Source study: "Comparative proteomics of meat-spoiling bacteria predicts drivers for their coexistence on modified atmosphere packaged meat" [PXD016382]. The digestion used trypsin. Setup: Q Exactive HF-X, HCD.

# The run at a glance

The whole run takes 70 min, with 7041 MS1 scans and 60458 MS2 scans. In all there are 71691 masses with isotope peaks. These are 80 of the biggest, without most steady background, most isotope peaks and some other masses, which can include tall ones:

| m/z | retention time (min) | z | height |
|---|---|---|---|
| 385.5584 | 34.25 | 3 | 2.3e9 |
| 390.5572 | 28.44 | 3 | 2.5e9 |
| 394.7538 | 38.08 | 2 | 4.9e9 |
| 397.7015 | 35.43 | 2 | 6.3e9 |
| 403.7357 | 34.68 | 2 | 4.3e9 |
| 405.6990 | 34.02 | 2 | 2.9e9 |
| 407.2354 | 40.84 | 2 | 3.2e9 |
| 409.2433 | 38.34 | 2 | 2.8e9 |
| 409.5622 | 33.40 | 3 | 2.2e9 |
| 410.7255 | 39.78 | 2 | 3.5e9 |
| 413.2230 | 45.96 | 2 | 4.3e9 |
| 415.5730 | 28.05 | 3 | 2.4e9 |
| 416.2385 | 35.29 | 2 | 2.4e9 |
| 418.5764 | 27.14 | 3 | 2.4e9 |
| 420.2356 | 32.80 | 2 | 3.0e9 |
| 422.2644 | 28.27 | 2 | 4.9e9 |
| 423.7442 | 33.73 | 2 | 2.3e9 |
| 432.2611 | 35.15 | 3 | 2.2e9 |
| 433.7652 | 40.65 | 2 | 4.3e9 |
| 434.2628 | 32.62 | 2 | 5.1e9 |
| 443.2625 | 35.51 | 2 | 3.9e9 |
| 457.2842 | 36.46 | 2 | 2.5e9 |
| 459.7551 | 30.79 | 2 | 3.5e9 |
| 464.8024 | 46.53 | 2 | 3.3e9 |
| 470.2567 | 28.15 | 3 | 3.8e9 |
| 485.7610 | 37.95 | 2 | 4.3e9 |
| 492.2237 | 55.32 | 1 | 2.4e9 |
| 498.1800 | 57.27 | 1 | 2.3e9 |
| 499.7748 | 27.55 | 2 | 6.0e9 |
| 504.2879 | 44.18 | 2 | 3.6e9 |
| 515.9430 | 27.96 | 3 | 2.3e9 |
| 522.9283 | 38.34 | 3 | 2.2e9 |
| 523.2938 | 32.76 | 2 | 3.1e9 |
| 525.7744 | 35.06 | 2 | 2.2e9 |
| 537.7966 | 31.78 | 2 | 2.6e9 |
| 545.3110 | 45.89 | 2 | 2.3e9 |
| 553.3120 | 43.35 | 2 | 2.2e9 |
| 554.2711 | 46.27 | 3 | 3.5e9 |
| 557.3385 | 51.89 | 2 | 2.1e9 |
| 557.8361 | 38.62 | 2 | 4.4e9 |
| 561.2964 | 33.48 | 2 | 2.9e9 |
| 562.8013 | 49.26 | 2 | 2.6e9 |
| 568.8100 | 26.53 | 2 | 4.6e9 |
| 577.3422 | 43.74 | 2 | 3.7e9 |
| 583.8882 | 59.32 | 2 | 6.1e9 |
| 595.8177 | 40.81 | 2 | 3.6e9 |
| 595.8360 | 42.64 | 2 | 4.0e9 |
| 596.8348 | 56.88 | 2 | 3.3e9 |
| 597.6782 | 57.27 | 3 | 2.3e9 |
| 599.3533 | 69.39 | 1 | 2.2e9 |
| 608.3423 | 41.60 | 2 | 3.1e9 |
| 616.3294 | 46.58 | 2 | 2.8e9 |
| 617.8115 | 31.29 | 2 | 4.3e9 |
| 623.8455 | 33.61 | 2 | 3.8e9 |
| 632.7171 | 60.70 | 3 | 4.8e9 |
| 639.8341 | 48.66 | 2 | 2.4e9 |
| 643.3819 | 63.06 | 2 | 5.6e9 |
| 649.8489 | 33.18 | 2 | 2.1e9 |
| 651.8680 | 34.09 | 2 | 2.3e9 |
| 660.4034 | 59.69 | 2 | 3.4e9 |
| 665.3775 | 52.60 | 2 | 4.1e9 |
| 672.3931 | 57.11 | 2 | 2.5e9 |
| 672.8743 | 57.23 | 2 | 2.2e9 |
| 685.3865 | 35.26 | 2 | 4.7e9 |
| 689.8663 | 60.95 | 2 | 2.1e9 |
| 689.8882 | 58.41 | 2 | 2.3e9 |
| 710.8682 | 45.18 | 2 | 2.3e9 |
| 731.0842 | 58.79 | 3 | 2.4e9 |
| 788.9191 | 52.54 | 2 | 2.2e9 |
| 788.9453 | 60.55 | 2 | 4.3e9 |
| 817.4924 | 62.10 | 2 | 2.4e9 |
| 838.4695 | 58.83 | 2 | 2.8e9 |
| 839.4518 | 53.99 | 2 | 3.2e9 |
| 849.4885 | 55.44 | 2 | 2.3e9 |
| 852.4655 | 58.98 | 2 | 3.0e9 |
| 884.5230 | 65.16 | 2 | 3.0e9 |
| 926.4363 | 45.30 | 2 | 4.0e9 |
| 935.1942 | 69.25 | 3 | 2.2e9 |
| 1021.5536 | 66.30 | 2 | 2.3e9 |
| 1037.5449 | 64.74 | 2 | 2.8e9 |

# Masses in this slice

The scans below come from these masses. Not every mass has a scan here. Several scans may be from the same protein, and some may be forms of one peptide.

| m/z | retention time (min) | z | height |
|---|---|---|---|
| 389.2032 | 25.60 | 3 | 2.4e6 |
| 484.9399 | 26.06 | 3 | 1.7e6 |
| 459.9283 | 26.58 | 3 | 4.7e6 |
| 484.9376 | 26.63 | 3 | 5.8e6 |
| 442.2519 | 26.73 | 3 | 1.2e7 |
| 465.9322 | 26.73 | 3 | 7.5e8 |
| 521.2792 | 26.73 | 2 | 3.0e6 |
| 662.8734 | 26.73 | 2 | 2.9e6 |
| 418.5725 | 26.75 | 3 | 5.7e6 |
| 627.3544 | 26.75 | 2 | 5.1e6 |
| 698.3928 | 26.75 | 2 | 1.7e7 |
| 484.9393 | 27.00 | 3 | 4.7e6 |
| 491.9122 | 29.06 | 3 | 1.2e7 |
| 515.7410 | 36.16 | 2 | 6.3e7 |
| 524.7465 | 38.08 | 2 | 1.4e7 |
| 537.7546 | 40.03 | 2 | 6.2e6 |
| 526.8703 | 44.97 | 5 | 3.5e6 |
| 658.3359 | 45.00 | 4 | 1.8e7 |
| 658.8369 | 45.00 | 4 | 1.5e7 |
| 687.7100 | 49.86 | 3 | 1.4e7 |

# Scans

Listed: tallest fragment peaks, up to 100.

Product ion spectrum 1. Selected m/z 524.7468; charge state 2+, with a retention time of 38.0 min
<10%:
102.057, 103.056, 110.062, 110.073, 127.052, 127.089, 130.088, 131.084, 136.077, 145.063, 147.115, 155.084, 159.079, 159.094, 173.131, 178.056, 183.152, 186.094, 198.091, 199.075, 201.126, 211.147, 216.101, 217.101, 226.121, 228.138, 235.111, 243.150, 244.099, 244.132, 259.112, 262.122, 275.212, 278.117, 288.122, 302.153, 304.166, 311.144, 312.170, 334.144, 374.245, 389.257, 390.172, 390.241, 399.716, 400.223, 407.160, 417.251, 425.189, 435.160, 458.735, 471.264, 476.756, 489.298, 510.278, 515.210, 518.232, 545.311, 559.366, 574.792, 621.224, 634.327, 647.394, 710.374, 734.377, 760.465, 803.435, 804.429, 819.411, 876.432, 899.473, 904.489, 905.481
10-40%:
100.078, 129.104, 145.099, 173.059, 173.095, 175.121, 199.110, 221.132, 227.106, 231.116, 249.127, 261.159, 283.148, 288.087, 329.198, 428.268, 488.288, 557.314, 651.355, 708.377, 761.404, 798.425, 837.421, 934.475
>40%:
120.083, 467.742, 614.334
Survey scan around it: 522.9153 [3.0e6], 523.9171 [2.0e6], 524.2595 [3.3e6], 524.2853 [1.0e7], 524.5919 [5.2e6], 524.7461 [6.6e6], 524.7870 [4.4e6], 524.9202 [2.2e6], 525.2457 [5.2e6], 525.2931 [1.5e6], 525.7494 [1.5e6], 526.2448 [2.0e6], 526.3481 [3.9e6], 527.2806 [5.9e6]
Ions assigned: 175.12 is y1 | 329.20 is y3 | 428.27 is y4 | 557.31 is y5 | 614.33 is y6 | 761.40 is y7 | 876.43 is y8 | 173.06 is b2 | 288.09 is b3 | 435.16 is b4 | 621.22 is b6 | 312.17 is y3-NH3 | 145.06 is a2 | 407.16 is a4 | 334.14 is int. FGE | 102.06 is E immonium | 120.08 is F immonium
Likeliest peptide: DGDFGEVPGR - near certain
From: Alcohol dehydrogenase (adhP, A0A2X0PXZ1)
Probable co-eluting peptide: IPEYQIER/2 at m/z 524.28, with 211.15 is b2 | 304.17 is y2 | 417.25 is y3 | 545.31 is y4 | 708.38 is y5 | 837.42 is y6 | 934.48 is y7

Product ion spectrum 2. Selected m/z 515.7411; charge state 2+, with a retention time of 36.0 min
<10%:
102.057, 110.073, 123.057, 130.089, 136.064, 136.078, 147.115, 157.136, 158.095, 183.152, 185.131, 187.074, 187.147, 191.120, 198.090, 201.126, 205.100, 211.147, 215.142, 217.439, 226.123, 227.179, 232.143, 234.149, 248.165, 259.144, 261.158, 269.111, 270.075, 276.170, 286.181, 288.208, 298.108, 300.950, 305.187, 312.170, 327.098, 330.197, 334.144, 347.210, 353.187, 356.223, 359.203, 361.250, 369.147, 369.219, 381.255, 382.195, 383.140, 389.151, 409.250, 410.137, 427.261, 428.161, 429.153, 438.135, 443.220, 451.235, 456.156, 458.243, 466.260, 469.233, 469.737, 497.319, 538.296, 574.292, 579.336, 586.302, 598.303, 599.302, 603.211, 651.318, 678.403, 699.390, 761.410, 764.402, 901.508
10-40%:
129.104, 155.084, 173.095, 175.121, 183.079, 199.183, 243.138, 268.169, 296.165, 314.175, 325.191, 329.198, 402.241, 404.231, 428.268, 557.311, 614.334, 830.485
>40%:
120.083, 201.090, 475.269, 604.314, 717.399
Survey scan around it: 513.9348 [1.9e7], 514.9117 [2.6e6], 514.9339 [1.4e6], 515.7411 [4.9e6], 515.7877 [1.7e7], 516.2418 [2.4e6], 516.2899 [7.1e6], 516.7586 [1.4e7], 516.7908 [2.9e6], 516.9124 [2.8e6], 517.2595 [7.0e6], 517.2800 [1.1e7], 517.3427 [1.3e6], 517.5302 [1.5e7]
Ions assigned: 175.12 is y1 | 232.14 is y2 | 329.20 is y3 | 428.27 is y4 | 557.31 is y5 | 614.33 is y6 | 761.41 is y7 | 270.08 is b3 | 603.21 is b6 | 158.10 is y1-NH3 | 312.17 is y3-NH3 | 456.16 is b5-H2O | 102.06 is E immonium | 120.08 is F immonium
Likeliest peptide: D[-18.0106]GDFGEVPGR - toss-up; DGD[-18.0106]FGEVPGR - toss-up
From: Alcohol dehydrogenase (adhP, A0A2X0PXZ1)

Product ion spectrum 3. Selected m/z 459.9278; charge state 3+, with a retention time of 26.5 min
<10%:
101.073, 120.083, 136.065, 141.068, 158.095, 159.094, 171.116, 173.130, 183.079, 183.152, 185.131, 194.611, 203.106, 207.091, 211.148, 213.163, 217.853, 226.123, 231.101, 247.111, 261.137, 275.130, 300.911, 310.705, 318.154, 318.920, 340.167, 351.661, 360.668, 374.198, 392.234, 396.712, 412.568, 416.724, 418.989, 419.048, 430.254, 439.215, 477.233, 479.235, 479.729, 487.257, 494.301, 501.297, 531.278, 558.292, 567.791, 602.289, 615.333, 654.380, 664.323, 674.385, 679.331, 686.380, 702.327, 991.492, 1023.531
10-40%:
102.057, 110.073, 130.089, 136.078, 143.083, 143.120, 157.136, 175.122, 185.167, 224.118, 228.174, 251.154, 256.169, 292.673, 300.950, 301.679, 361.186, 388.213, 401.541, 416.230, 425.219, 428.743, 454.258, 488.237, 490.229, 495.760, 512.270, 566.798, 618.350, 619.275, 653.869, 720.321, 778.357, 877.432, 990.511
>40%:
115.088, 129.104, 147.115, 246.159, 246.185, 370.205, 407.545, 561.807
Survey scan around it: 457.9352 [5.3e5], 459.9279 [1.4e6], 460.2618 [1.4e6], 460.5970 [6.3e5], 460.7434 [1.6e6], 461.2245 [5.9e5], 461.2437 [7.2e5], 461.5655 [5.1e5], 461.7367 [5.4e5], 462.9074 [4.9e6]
Ions assigned: 147.12 is y1 | 246.19 is y2 | 1023.53 is y9 | 512.27 is y9^2 | 561.81 is y10^2 | 618.35 is y11^2 | 412.57 is y11^3 | 653.87 is y12^2 | 143.08 is b2 | 256.17 is b3 | 416.23 is b8^2 | 566.80 is b11^2 | 129.10 is y1-H2O | 130.09 is y1-NH3 | 115.09 is a2 | 228.17 is a3 | 340.17 is int. NKD[-18.0106] | 110.07 is H immonium
Likeliest peptide: AAIVNKD[-18.0106]HSVDVK - likely; AAIVNKDHSVD[-18.0106]VK - long shot; AAIVNKDHS[-18.0106]VDVK - long shot
From: Alcohol dehydrogenase (adhP, A0A2X0PXZ1)

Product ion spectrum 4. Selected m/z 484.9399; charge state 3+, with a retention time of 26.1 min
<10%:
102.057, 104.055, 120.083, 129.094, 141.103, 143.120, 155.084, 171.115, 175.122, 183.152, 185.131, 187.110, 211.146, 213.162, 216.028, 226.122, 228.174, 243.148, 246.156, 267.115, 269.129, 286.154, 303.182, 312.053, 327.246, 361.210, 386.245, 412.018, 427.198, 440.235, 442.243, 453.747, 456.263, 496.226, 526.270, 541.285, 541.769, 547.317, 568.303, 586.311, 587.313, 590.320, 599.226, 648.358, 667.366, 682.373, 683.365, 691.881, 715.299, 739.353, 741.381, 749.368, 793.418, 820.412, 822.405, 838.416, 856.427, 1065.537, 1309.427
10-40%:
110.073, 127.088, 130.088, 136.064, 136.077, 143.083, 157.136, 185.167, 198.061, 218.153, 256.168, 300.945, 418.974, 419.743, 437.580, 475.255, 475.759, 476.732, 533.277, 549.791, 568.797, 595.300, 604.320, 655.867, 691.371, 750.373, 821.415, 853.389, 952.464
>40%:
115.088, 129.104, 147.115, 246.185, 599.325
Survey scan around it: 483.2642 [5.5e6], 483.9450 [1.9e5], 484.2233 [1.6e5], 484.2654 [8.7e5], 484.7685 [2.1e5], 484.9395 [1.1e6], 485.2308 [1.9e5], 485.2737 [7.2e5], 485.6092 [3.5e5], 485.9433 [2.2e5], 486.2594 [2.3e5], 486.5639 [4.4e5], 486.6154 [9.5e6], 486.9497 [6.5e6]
Ions assigned: 147.12 is y1 | 246.19 is y2 | 361.21 is y3 | 547.32 is y5 | 856.43 is y7 | 549.79 is y9^2 | 599.33 is y10^2 | 655.87 is y11^2 | 437.58 is y11^3 | 691.37 is y12^2 | 143.08 is b2 | 256.17 is b3 | 453.75 is b8^2 | 604.32 is b11^2 | 129.10 is y1-H2O | 130.09 is y1-NH3 | 838.42 is y7-H2O | 541.29 is y9-NH3^2 | 590.32 is y10-H2O^2 | 682.37 is y12-H2O^2 | 595.30 is b11-H2O^2 | 115.09 is a2 | 228.17 is a3 | 110.07 is H immonium
Likeliest peptide: AAIVNKDH[+57.0215]SVDVK - likely; AAIVNKD[+57.0215]HSVDVK - long shot
From: Alcohol dehydrogenase (adhP, A0A2X0PXZ1), if the peptide is right

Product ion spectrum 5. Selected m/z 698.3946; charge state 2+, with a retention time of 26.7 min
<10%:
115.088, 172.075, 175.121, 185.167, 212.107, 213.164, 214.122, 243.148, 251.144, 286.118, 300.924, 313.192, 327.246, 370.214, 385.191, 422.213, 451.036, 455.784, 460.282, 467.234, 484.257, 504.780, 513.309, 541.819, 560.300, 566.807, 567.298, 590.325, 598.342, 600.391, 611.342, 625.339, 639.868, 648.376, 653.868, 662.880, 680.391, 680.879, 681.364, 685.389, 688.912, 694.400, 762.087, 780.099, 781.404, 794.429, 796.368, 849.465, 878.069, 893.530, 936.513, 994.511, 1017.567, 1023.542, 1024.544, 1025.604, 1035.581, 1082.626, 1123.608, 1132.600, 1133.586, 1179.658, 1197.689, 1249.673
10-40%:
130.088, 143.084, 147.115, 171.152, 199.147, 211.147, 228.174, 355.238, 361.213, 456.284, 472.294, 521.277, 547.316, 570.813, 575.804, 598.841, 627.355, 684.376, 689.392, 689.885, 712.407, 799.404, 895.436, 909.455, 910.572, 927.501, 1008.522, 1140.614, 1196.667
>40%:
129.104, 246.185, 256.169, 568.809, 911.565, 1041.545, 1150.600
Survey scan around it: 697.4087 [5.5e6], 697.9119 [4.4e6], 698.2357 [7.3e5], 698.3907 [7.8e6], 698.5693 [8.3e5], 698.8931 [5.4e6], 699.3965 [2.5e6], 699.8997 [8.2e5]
Ions assigned: 147.12 is y1 | 246.19 is y2 | 361.21 is y3 | 460.28 is y4 | 547.32 is y5 | 684.38 is y6 | 799.40 is y7 | 927.50 is y8 | 1041.55 is y9 | 521.28 is y9^2 | 1140.61 is y10 | 570.81 is y10^2 | 627.36 is y11^2 | 662.88 is y12^2 | 143.08 is b2 | 256.17 is b3 | 355.24 is b4 | 712.41 is b7 | 849.47 is b8 | 1035.58 is b10 | 1150.60 is b11 | 575.80 is b11^2 | 1249.67 is b12 | 625.34 is b12^2 | 129.10 is y1-H2O | 130.09 is y1-NH3 | 1023.54 is y9-H2O | 653.87 is y12-H2O^2 | 694.40 is b7-H2O | 1017.57 is b10-H2O | 1132.60 is b11-H2O | 115.09 is a2 | 228.17 is a3 | 327.25 is a4 | 689.39 is precursor-H2O^2 | 689.89 is precursor-NH3^2 | 185.17 is int. IV-CO | 213.16 is int. IV | 214.12 is int. VN | 243.15 is int. NK | 1024.54 is y9-H2O iso1
Likeliest peptide: AAIVNKDHSVDVK - near certain
From: Alcohol dehydrogenase (adhP, A0A2X0PXZ1)
Probable co-eluting peptide: VVNGNPNVKPVTR/2 at m/z 697.41, with 175.12 is y1 | 199.15 is b2 | 313.19 is b3 | 370.21 is b4 | 472.29 is y4 | 484.26 is b5 | 600.39 is y5 | 794.43 is b8

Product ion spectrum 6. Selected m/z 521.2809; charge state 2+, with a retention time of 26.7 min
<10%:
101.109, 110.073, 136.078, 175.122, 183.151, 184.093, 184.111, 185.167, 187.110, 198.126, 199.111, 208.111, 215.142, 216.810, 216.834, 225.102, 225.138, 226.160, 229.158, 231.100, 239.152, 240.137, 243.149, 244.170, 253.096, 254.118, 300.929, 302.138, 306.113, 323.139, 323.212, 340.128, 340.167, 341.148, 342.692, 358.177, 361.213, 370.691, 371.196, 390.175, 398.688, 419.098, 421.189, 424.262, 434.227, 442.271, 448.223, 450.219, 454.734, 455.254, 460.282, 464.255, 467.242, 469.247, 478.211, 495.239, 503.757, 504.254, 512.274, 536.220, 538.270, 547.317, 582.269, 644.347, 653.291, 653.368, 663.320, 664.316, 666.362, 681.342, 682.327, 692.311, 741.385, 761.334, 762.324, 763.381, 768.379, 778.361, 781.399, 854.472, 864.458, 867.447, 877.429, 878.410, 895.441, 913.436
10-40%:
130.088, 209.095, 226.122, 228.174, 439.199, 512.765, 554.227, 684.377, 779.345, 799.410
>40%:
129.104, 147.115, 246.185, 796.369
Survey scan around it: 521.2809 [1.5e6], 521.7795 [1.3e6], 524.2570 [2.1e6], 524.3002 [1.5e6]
Against scan 5, the neutral mass is about 354.23 Da lighter. The two peak together, so the shorter may have broken off the longer in the ion source. The peaks in common include scan 5's y1, y2, y3, y4, y5, y6 and y7. Shifted by that mass, divided by the ion's charge: scan 5's b7 to 358.18 (b3 here), b8 to 495.24 (b4 here), b10 to 681.34 (b6 here), b11 to 796.37 (b7 here), b11^2 to 398.69 (b7^2 here).
Ions assigned: 147.12 is y1 | 246.19 is y2 | 361.21 is y3 | 460.28 is y4 | 547.32 is y5 | 684.38 is y6 | 342.69 is y6^2 | 799.41 is y7 | 464.26 is y8^2 | 243.15 is b2 | 358.18 is b3 | 495.24 is b4 | 582.27 is b5 | 681.34 is b6 | 796.37 is b7 | 398.69 is b7^2 | 895.44 is b8 | 448.22 is b8^2 | 129.10 is y1-H2O | 130.09 is y1-NH3 | 228.17 is y2-H2O | 229.16 is y2-NH3 | 442.27 is y4-H2O | 666.36 is y6-H2O | 781.40 is y7-H2O | 455.25 is y8-H2O^2 | 225.14 is b2-H2O | 226.12 is b2-NH3 | 340.17 is b3-H2O | 341.15 is b3-NH3 | 478.21 is b4-NH3 | 664.32 is b6-NH3 | 778.36 is b7-H2O | 779.35 is b7-NH3 | 390.18 is b7-NH3^2 | 877.43 is b8-H2O | 878.41 is b8-NH3 | 467.24 is a4 | 768.38 is a7 | 867.45 is a8 | 512.27 is precursor-H2O^2 | 512.77 is precursor-NH3^2 | 187.11 is int. SV | 225.10 is int. HS | 253.10 is int. DH | 302.14 is int. SVD | 340.13 is int. DHS | 439.20 is int. DHSV | 101.11 is K immonium | 110.07 is H immonium
Likeliest peptide: NKDHSVDVK - near certain
From: Alcohol dehydrogenase (adhP, A0A2X0PXZ1)

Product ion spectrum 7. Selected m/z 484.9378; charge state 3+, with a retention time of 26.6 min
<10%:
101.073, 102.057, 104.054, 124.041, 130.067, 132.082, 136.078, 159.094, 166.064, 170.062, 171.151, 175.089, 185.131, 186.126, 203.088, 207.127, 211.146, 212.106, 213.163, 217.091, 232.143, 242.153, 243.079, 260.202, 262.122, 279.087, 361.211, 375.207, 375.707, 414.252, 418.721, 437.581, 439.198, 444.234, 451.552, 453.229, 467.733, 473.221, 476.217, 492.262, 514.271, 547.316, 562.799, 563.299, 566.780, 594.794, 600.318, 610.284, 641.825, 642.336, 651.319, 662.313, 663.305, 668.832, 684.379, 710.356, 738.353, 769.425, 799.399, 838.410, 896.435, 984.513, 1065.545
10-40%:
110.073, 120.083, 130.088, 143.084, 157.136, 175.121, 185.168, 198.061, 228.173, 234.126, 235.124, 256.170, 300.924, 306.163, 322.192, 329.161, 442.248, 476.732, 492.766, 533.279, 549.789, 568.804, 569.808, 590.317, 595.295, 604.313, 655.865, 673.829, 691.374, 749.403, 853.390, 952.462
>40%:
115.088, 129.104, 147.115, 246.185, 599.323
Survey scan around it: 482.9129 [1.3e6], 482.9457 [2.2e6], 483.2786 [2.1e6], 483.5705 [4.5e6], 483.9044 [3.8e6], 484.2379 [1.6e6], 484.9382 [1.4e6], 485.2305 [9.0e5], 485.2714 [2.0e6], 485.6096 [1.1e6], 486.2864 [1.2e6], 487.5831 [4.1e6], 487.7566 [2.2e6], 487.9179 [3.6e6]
Against scan 5, this peptide measures about 57.02 Da heavier. Recurring here: that scan's b2, b3, y1, y2, y3, y5, y6 and y7. Shifted by that mass, divided by the ion's charge: that scan's b7 to 769.43, b11^2 to 604.31, y9^2 to 549.79, y10^2 to 599.32, y11^2 to 655.87.
Ions assigned: 147.12 is y1 | 246.19 is y2 | 361.21 is y3 | 547.32 is y5 | 684.38 is y6 | 799.40 is y7 | 492.77 is y8^2 | 549.79 is y9^2 | 599.32 is y10^2 | 655.87 is y11^2 | 437.58 is y11^3 | 143.08 is b2 | 256.17 is b3 | 769.43 is b7 | 604.31 is b11^2 | 129.10 is y1-H2O | 130.09 is y1-NH3 | 590.32 is y10-H2O^2 | 115.09 is a2 | 228.17 is a3 | 157.14 is int. AI-CO | 185.13 is int. AI | 185.17 is int. IV-CO | 213.16 is int. IV | 439.20 is int. DHSV | 514.27 is int. VNK[+57.0215]D | 110.07 is H immonium
Likeliest peptide: AAIVNK[+57.0215]DHSVDVK - likely; AAIVNKD[+57.0215]HSVDVK - long shot
From: Alcohol dehydrogenase (adhP, A0A2X0PXZ1)

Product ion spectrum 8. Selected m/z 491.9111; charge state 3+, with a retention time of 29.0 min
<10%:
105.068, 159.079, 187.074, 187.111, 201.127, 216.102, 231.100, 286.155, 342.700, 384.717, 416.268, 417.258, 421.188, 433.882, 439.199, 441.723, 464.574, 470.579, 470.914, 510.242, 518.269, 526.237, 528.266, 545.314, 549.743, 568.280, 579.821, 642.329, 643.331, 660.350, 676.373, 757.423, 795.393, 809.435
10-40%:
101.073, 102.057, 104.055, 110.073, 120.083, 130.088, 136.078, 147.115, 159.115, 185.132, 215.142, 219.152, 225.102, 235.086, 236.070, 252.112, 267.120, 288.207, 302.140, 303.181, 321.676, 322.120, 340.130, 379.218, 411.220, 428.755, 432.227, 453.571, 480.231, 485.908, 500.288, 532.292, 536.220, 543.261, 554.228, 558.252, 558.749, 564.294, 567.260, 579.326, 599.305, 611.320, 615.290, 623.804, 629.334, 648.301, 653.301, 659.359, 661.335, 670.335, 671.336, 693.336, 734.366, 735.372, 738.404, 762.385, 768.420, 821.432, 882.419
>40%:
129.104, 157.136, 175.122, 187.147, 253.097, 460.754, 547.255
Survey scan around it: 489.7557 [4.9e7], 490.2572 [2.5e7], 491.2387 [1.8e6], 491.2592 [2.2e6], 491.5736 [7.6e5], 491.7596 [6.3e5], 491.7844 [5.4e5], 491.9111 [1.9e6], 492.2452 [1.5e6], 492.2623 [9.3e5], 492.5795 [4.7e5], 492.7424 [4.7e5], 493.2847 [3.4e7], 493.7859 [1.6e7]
Ions assigned: 175.12 is y1 | 288.21 is y2 | 564.29 is y4 | 693.34 is y5 | 821.43 is y6 | 411.22 is y6^2 | 460.75 is y7^2 | 518.27 is y8^2 | 611.32 is y10^2 | 453.57 is y11^3 | 253.10 is b2 | 340.13 is b3 | 439.20 is b4 | 554.23 is b5 | 653.30 is b6 | 500.29 is y4-CH4SO | 629.33 is y5-CH4SO | 379.22 is y6-CH4SO^2 | 428.76 is y7-CH4SO^2 | 671.34 is y11-NH3^2 | 235.09 is b2-H2O | 322.12 is b3-H2O | 421.19 is b4-H2O | 536.22 is b5-H2O | 225.10 is a2 | 526.24 is a5 | 470.58 is precursor-CH4SO^3 | 485.91 is precursor-H2O^3 | 302.14 is int. SVD | 102.06 is E immonium | 104.06 is M immonium | 110.07 is H immonium | 470.91 is precursor-CH4SO^3 iso1
Likeliest peptide: DHSVDVKEM[+15.9949]EIR - near certain
From: Alcohol dehydrogenase (adhP, A0A2X0PXZ1)

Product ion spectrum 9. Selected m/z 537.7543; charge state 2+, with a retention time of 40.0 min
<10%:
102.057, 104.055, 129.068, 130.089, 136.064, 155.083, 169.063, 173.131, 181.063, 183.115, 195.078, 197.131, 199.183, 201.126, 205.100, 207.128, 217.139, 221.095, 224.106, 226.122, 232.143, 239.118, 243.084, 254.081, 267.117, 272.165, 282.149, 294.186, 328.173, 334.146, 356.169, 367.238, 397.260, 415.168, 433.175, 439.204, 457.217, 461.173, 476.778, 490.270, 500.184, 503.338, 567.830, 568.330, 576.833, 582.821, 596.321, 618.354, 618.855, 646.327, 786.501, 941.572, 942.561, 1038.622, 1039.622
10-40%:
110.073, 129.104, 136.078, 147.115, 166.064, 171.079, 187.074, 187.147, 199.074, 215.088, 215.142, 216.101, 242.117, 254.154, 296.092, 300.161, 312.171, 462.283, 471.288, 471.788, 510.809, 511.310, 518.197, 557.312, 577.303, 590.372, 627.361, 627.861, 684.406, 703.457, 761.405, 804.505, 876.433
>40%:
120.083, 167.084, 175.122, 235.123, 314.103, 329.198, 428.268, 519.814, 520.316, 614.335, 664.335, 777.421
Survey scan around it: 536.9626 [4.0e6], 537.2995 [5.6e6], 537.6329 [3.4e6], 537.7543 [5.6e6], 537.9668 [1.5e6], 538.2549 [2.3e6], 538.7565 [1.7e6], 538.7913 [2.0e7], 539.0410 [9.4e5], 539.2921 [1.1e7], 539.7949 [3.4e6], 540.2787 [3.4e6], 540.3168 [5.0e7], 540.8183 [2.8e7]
Compared with scan 1, this peptide measures about 26.01 Da heavier. The peaks in common include that scan's y1, y3, y4, y5, y6, y7 and y8. Moved by the same mass: scan 1's b2 to 199.07, b3 to 314.10, b4 to 461.17.
Ions assigned: 175.12 is y1 | 232.14 is y2 | 329.20 is y3 | 428.27 is y4 | 557.31 is y5 | 614.34 is y6 | 761.41 is y7 | 876.43 is y8 | 199.07 is b2 | 314.10 is b3 | 461.17 is b4 | 518.20 is b5 | 312.17 is y3-NH3 | 596.32 is y6-H2O | 181.06 is b2-H2O | 296.09 is b3-H2O | 500.18 is b5-H2O | 171.08 is a2 | 433.18 is a4 | 254.15 is int. VPG | 334.15 is int. FGE | 102.06 is E immonium | 120.08 is F immonium
Likeliest peptide: [+26.0157]-DGDFGEVPGR - very likely
From: Alcohol dehydrogenase (adhP, A0A2X0PXZ1)

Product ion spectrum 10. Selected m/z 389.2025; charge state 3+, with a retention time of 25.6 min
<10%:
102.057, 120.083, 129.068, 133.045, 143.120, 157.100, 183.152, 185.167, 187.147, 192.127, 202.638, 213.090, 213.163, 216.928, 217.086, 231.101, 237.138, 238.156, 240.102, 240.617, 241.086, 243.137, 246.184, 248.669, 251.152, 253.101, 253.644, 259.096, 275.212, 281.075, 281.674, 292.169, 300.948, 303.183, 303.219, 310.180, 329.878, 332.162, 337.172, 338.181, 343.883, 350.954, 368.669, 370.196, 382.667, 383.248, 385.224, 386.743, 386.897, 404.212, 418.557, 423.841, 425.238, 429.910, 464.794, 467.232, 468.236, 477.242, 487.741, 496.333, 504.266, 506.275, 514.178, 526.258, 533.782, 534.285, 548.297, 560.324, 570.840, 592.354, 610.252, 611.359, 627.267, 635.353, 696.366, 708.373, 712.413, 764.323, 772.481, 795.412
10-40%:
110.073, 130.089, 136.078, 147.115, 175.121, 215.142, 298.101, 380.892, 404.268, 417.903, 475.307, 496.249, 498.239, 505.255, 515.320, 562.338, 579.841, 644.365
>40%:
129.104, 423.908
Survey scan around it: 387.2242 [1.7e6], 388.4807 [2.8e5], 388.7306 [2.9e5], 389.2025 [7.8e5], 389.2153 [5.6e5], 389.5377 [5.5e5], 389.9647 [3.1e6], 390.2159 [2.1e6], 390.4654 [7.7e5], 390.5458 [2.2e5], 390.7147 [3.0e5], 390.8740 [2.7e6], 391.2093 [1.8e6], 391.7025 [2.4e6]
Ions assigned: 147.12 is y1 | 246.18 is y2 | 383.25 is y3 | 192.13 is y3^2 | 496.33 is y4 | 248.67 is y4^2 | 611.36 is y5 | 712.41 is y6 | 425.24 is y7^2 | 505.26 is y8^2 | 337.17 is y8^3 | 370.20 is y9^3 | 157.10 is b2 | 130.09 is y1-NH3 | 496.25 is y8-H2O^2 | 129.10 is a2 | 467.23 is int. HTDL | 514.18 is int. C[+57.0215]HTD | 110.07 is H immonium | 133.05 is C(cam) immonium
Likeliest peptide: GVC[+57.0215]HTDLHVK - very likely
From: Alcohol dehydrogenase (adhP, A0A2X0PXZ1)

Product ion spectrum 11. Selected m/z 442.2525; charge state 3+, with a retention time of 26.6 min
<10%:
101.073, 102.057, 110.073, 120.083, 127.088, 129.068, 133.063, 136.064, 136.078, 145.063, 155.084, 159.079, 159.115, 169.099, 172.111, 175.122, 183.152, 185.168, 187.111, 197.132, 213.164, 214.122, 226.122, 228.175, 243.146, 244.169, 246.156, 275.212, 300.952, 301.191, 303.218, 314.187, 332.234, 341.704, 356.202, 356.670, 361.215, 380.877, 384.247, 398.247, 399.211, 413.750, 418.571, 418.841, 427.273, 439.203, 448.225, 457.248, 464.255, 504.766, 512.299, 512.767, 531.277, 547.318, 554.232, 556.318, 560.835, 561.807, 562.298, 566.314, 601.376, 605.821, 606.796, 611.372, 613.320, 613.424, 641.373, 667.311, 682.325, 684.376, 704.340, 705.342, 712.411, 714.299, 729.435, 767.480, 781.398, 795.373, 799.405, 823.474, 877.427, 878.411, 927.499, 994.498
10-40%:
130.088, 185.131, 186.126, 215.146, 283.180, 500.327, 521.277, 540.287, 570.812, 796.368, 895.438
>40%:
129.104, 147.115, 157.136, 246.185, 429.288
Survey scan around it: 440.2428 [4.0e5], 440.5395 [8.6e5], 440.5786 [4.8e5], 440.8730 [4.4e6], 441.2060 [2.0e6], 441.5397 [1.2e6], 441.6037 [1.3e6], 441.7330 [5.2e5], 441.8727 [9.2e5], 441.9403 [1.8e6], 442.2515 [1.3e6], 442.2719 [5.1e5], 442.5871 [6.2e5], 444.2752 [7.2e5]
Against scan 5, the neutral mass is about 71.04 Da lighter. The two peak together, so the shorter may have broken off the longer in the ion source. Recurring here: that scan's y2, y3, y5, y6, y7, y8, y9^2 and y10^2. Moved by the same mass, divided by the ion's charge: scan 5's b3 to 185.13 (b2 here), b7 to 641.37 (b6 here), b11^2 to 540.29 (b10^2 here).
Ions assigned: 147.12 is y1 | 246.19 is y2 | 361.22 is y3 | 547.32 is y5 | 684.38 is y6 | 799.41 is y7 | 927.50 is y8 | 464.26 is y8^2 | 521.28 is y9^2 | 570.81 is y10^2 | 380.88 is y10^3 | 418.57 is y11^3 | 185.13 is b2 | 398.25 is b4 | 641.37 is b6 | 540.29 is b10^2 | 129.10 is y1-H2O | 130.09 is y1-NH3 | 228.18 is y2-H2O | 781.40 is y7-H2O | 512.77 is y9-NH3^2 | 561.81 is y10-H2O^2 | 562.30 is y10-NH3^2 | 531.28 is b10-H2O^2 | 157.14 is a2 | 159.12 is int. SV-CO | 169.10 is int. SV-H2O | 185.17 is int. IV-CO | 186.13 is int. VN-CO | 187.11 is int. SV | 213.16 is int. IV | 214.12 is int. VN | 439.20 is int. DHSV | 457.25 is int. VNKD | 110.07 is H immonium
Likeliest peptide: AIVNKDHSVDVK - near certain
From: Alcohol dehydrogenase (adhP, A0A2X0PXZ1)

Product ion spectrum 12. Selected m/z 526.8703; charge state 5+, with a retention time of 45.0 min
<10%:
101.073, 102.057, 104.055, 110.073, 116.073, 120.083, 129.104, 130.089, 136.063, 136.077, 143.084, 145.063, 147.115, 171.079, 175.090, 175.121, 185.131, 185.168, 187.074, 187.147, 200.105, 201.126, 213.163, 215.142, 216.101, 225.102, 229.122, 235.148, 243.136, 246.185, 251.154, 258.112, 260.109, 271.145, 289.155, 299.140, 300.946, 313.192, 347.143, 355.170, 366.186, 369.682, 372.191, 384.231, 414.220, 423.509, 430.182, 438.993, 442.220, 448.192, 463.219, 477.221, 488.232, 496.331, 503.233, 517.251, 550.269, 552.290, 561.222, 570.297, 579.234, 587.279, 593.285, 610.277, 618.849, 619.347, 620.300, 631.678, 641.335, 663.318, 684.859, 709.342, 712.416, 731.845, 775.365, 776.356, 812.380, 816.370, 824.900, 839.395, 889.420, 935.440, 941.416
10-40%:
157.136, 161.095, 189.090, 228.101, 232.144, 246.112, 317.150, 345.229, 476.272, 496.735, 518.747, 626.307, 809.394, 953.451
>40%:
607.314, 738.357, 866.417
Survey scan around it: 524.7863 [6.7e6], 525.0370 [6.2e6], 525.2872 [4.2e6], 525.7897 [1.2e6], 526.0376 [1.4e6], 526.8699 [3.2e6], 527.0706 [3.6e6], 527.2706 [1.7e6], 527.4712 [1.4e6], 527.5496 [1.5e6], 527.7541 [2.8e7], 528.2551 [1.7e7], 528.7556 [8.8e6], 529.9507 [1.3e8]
Against scan 10, this peptide measures about 1464.73 Da heavier. The peaks in common include that scan's y1, y2, y4 and y6.
Ions assigned: 147.12 is y1 | 246.19 is y2 | 496.33 is y4 | 712.42 is y6 | 663.32 is y11^2 | 731.85 is y12^2 | 488.23 is y12^3 | 775.37 is y13^2 | 517.25 is y13^3 | 824.90 is y14^2 | 550.27 is y14^3 | 889.42 is y15^2 | 593.29 is y15^3 | 626.31 is y16^3 | 185.13 is b2 | 313.19 is b3 | 384.23 is b4 | 570.30 is b6 | 641.34 is b7 | 129.10 is y1-H2O | 130.09 is y1-NH3 | 552.29 is b6-H2O | 157.14 is a2 | 101.07 is Q immonium | 102.06 is E immonium | 110.07 is H immonium
Likeliest peptide: AIQAGEALVEVSHC[+57.0215]GVC[+57.0215]HTDLHVK - near certain
From: Alcohol dehydrogenase (adhP, A0A2X0PXZ1)
Probable co-eluting peptide: TSGAMMMLGR/2 at m/z 527.75, with 175.12 is y1 | 189.09 is b2 | 232.14 is y2 | 246.11 is b3 | 317.15 is b4 | 345.23 is y3 | 448.19 is b5 | 476.27 is y4 | 579.23 is b6 | 607.31 is y5 | 738.36 is y6 | 809.39 is y7 | 866.42 is y8 | 953.45 is y9

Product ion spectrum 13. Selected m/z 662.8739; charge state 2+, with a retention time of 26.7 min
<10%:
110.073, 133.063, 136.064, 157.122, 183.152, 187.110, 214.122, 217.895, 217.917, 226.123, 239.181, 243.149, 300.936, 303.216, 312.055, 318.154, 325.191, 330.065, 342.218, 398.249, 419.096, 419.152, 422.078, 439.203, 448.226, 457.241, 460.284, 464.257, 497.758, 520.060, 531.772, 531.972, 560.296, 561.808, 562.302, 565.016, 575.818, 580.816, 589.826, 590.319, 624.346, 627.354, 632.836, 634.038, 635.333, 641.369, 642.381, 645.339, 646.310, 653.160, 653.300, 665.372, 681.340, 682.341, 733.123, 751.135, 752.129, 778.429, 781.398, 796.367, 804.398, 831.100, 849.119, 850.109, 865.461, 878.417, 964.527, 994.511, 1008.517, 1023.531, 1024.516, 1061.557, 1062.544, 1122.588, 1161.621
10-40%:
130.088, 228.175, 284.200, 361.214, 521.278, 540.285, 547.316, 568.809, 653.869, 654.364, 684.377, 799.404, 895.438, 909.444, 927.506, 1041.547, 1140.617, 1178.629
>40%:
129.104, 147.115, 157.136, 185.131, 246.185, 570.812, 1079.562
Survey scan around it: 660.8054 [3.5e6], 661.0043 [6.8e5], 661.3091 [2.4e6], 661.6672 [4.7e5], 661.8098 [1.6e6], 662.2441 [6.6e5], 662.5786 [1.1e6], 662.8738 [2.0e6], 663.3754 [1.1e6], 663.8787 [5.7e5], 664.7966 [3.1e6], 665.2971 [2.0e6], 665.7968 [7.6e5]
Same neutral mass as scan 11, at another charge and at about the same time. The peaks in common include that scan's y3, y5, y6, y7, y8, y8^2, y9^2 and y10^2.
Ions assigned: 147.12 is y1 | 246.19 is y2 | 361.21 is y3 | 460.28 is y4 | 547.32 is y5 | 684.38 is y6 | 799.40 is y7 | 927.51 is y8 | 464.26 is y8^2 | 1041.55 is y9 | 521.28 is y9^2 | 1140.62 is y10 | 570.81 is y10^2 | 627.35 is y11^2 | 185.13 is b2 | 284.20 is b3 | 398.25 is b4 | 641.37 is b6 | 778.43 is b7 | 865.46 is b8 | 964.53 is b9 | 1079.56 is b10 | 540.29 is b10^2 | 1178.63 is b11 | 589.83 is b11^2 | 129.10 is y1-H2O | 130.09 is y1-NH3 | 228.18 is y2-H2O | 781.40 is y7-H2O | 1023.53 is y9-H2O | 1024.52 is y9-NH3 | 561.81 is y10-H2O^2 | 562.30 is y10-NH3^2 | 624.35 is b6-NH3 | 1061.56 is b10-H2O | 1062.54 is b10-NH3 | 531.77 is b10-NH3^2 | 580.82 is b11-H2O^2 | 157.14 is a2 | 653.87 is precursor-H2O^2 | 654.36 is precursor-NH3^2 | 187.11 is int. SV | 214.12 is int. VN | 243.15 is int. NK | 342.22 is int. VNK | 439.20 is int. DHSV | 110.07 is H immonium
Likeliest peptide: AIVNKDHSVDVK - near certain
From: Alcohol dehydrogenase (adhP, A0A2X0PXZ1)

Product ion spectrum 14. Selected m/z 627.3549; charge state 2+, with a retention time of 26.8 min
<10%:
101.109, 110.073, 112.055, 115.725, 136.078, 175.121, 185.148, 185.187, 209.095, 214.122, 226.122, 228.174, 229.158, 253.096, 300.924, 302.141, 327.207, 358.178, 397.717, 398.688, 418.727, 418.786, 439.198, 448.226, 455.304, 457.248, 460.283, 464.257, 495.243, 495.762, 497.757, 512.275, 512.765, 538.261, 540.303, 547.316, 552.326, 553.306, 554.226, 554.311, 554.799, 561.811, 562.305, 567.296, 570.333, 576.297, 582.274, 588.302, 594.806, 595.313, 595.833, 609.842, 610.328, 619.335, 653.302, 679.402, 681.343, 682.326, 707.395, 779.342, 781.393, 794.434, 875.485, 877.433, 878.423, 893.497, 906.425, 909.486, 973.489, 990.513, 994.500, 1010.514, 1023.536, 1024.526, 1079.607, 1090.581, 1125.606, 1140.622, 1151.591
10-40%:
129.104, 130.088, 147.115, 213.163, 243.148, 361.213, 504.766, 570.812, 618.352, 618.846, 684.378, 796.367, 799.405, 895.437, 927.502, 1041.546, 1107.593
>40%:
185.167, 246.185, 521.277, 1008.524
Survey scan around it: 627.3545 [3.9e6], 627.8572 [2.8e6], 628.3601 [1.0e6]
Relative to scan 13, this peptide measures about 71.04 Da lighter. The two peak together, so the shorter may have broken off the longer in the ion source. Recurring here: that scan's y6, y7, y8, y8^2, y9, y9^2, y10 and y10^2. Shifted by that mass: that scan's b3 to 213.16 (b2 here), b4 to 327.21 (b3 here), b6 to 570.33 (b5 here), b7 to 707.40 (b6 here), b8 to 794.43 (b7 here).
Ions assigned: 147.12 is y1 | 246.19 is y2 | 361.21 is y3 | 460.28 is y4 | 547.32 is y5 | 684.38 is y6 | 799.41 is y7 | 927.50 is y8 | 464.26 is y8^2 | 1041.55 is y9 | 521.28 is y9^2 | 1140.62 is y10 | 570.81 is y10^2 | 213.16 is b2 | 327.21 is b3 | 455.30 is b4 | 570.33 is b5 | 707.40 is b6 | 794.43 is b7 | 397.72 is b7^2 | 893.50 is b8 | 1008.52 is b9 | 504.77 is b9^2 | 1107.59 is b10 | 129.10 is y1-H2O | 130.09 is y1-NH3 | 228.17 is y2-H2O | 229.16 is y2-NH3 | 781.39 is y7-H2O | 909.49 is y8-H2O | 1023.54 is y9-H2O | 1024.53 is y9-NH3 | 512.28 is y9-H2O^2 | 512.77 is y9-NH3^2 | 561.81 is y10-H2O^2 | 552.33 is b5-H2O | 553.31 is b5-NH3 | 875.49 is b8-H2O | 990.51 is b9-H2O | 495.76 is b9-H2O^2 | 185.17 is a2 | 679.40 is a6 | 618.35 is precursor-H2O^2 | 618.85 is precursor-NH3^2 | 214.12 is int. VN | 243.15 is int. NK | 253.10 is int. DH | 302.14 is int. SVD | 358.18 is int. NKD | 439.20 is int. DHSV | 457.25 is int. VNKD | 101.11 is K immonium | 110.07 is H immonium
Likeliest peptide: IVNKDHSVDVK - near certain
From: Alcohol dehydrogenase (adhP, A0A2X0PXZ1)

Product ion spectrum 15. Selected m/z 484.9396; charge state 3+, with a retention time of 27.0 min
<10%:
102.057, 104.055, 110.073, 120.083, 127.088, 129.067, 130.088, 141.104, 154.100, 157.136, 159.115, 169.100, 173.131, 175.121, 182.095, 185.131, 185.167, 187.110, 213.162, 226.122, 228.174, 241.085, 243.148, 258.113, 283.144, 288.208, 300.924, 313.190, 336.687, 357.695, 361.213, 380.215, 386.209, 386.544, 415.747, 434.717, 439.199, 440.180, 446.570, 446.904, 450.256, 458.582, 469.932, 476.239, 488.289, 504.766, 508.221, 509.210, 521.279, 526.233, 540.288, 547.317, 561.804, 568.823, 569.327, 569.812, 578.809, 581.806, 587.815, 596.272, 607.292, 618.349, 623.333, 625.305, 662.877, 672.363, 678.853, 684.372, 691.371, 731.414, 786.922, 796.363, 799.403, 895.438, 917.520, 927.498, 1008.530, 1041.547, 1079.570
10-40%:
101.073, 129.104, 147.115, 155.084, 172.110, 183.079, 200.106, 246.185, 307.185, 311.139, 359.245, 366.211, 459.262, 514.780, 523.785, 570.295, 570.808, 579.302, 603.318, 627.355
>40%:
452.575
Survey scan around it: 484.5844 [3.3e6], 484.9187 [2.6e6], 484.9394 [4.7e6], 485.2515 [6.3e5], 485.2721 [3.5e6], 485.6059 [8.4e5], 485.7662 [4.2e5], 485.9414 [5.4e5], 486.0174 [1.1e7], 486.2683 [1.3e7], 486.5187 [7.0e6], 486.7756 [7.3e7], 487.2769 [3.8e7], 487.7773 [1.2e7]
Compared with scan 5, the neutral mass is about 57.02 Da heavier. Recurring here: scan 5's y6, y7, y8, y9, y9^2, y10^2, y11^2 and y12^2. Shifted by that mass: scan 5's b2 to 200.11, b3 to 313.19.
Ions assigned: 147.12 is y1 | 246.19 is y2 | 361.21 is y3 | 547.32 is y5 | 684.37 is y6 | 799.40 is y7 | 927.50 is y8 | 1041.55 is y9 | 521.28 is y9^2 | 570.81 is y10^2 | 627.36 is y11^2 | 662.88 is y12^2 | 129.07 is b1 | 200.11 is b2 | 313.19 is b3 | 129.10 is y1-H2O | 130.09 is y1-NH3 | 228.17 is y2-H2O | 561.80 is y10-H2O^2 | 618.35 is y11-H2O^2 | 182.10 is b2-H2O | 101.07 is a1 | 172.11 is a2 | 439.20 is int. DHSV | 110.07 is H immonium
Likeliest peptide: [+57.0215]-AAIVNKDHSVDVK - likely
From: Alcohol dehydrogenase (adhP, A0A2X0PXZ1), if the peptide is right

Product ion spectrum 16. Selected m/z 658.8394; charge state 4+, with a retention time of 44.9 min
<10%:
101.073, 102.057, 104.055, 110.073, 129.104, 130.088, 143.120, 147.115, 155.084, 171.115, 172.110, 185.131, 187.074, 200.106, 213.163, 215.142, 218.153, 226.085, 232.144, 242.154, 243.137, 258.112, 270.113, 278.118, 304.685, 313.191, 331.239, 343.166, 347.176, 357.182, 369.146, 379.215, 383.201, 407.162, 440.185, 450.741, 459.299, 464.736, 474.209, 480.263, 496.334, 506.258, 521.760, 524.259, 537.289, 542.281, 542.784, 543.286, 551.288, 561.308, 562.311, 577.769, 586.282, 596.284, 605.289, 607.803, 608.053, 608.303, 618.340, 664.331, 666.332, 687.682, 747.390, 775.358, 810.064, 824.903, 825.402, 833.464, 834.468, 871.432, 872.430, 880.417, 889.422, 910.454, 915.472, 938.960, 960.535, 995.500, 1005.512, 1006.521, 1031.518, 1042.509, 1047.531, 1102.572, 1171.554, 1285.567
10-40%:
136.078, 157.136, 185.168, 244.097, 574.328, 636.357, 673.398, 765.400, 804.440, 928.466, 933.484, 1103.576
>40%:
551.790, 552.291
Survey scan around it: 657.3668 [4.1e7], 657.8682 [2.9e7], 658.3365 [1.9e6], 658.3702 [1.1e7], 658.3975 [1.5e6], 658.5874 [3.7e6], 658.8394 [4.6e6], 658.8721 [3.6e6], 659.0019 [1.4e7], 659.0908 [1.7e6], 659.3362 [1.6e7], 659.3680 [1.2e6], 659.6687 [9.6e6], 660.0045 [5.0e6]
Ions assigned: 147.12 is y1 | 496.33 is y4 | 824.90 is y14^2 | 889.42 is y15^2 | 938.96 is y16^2 | 995.50 is y17^2 | 687.68 is y18^3 | 185.13 is b2 | 313.19 is b3 | 129.10 is y1-H2O | 130.09 is y1-NH3 | 880.42 is y15-H2O^2 | 552.29 is b6-H2O | 157.14 is a2 | 101.07 is Q immonium | 102.06 is E immonium | 110.07 is H immonium | 825.40 is y14^2 iso1
Likeliest peptide: AIQAGEALVEVSHC[+57.0215]GVC[+57.0215]HTDLHVK with an M+2 precursor - very likely
From: Alcohol dehydrogenase (adhP, A0A2X0PXZ1)

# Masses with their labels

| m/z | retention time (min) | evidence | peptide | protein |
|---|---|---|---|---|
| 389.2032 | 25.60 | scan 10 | GVC[+57.0215]HTDLHVK | adhP |
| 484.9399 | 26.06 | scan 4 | AAIVNKDH[+57.0215]SVDVK (uncertain) | adhP, if the peptide is right |
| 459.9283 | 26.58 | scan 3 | AAIVNKD[-18.0106]HSVDVK (site uncertain) | adhP |
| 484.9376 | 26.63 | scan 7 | AAIVNK[+57.0215]DHSVDVK (site uncertain) | adhP |
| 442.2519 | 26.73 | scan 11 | AIVNKDHSVDVK | adhP |
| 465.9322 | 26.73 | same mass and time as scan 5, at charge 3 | AAIVNKDHSVDVK | adhP |
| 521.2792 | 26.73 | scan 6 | NKDHSVDVK | adhP |
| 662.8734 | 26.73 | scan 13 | AIVNKDHSVDVK | adhP |
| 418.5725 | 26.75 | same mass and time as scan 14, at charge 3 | IVNKDHSVDVK | adhP |
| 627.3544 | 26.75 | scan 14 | IVNKDHSVDVK | adhP |
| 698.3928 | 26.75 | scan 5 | AAIVNKDHSVDVK | adhP |
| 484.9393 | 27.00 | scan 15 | [+57.0215]-AAIVNKDHSVDVK (uncertain) | adhP, if the peptide is right |
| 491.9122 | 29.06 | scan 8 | DHSVDVKEM[+15.9949]EIR | adhP |
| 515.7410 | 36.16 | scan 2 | D[-18.0106]GDFGEVPGR (site uncertain) | adhP |
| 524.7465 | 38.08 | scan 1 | DGDFGEVPGR | adhP |
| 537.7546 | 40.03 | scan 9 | [+26.0157]-DGDFGEVPGR | adhP |
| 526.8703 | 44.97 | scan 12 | AIQAGEALVEVSHC[+57.0215]GVC[+57.0215]HTDLHVK | adhP |
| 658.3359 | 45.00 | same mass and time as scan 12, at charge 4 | AIQAGEALVEVSHC[+57.0215]GVC[+57.0215]HTDLHVK | adhP |
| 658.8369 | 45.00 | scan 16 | AIQAGEALVEVSHC[+57.0215]GVC[+57.0215]HTDLHVK with an M+2 precursor | adhP |
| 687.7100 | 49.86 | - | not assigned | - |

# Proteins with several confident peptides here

- Scans 1, 2, 3, 5, 6, 7, 8, 9, 10, 11, 12, 13, 14 and 16: 8 peptides of Alcohol dehydrogenase (adhP, A0A2X0PXZ1). These scans cover residues 5-56 of its 338 residues. Scans 4 and 15 may belong here too.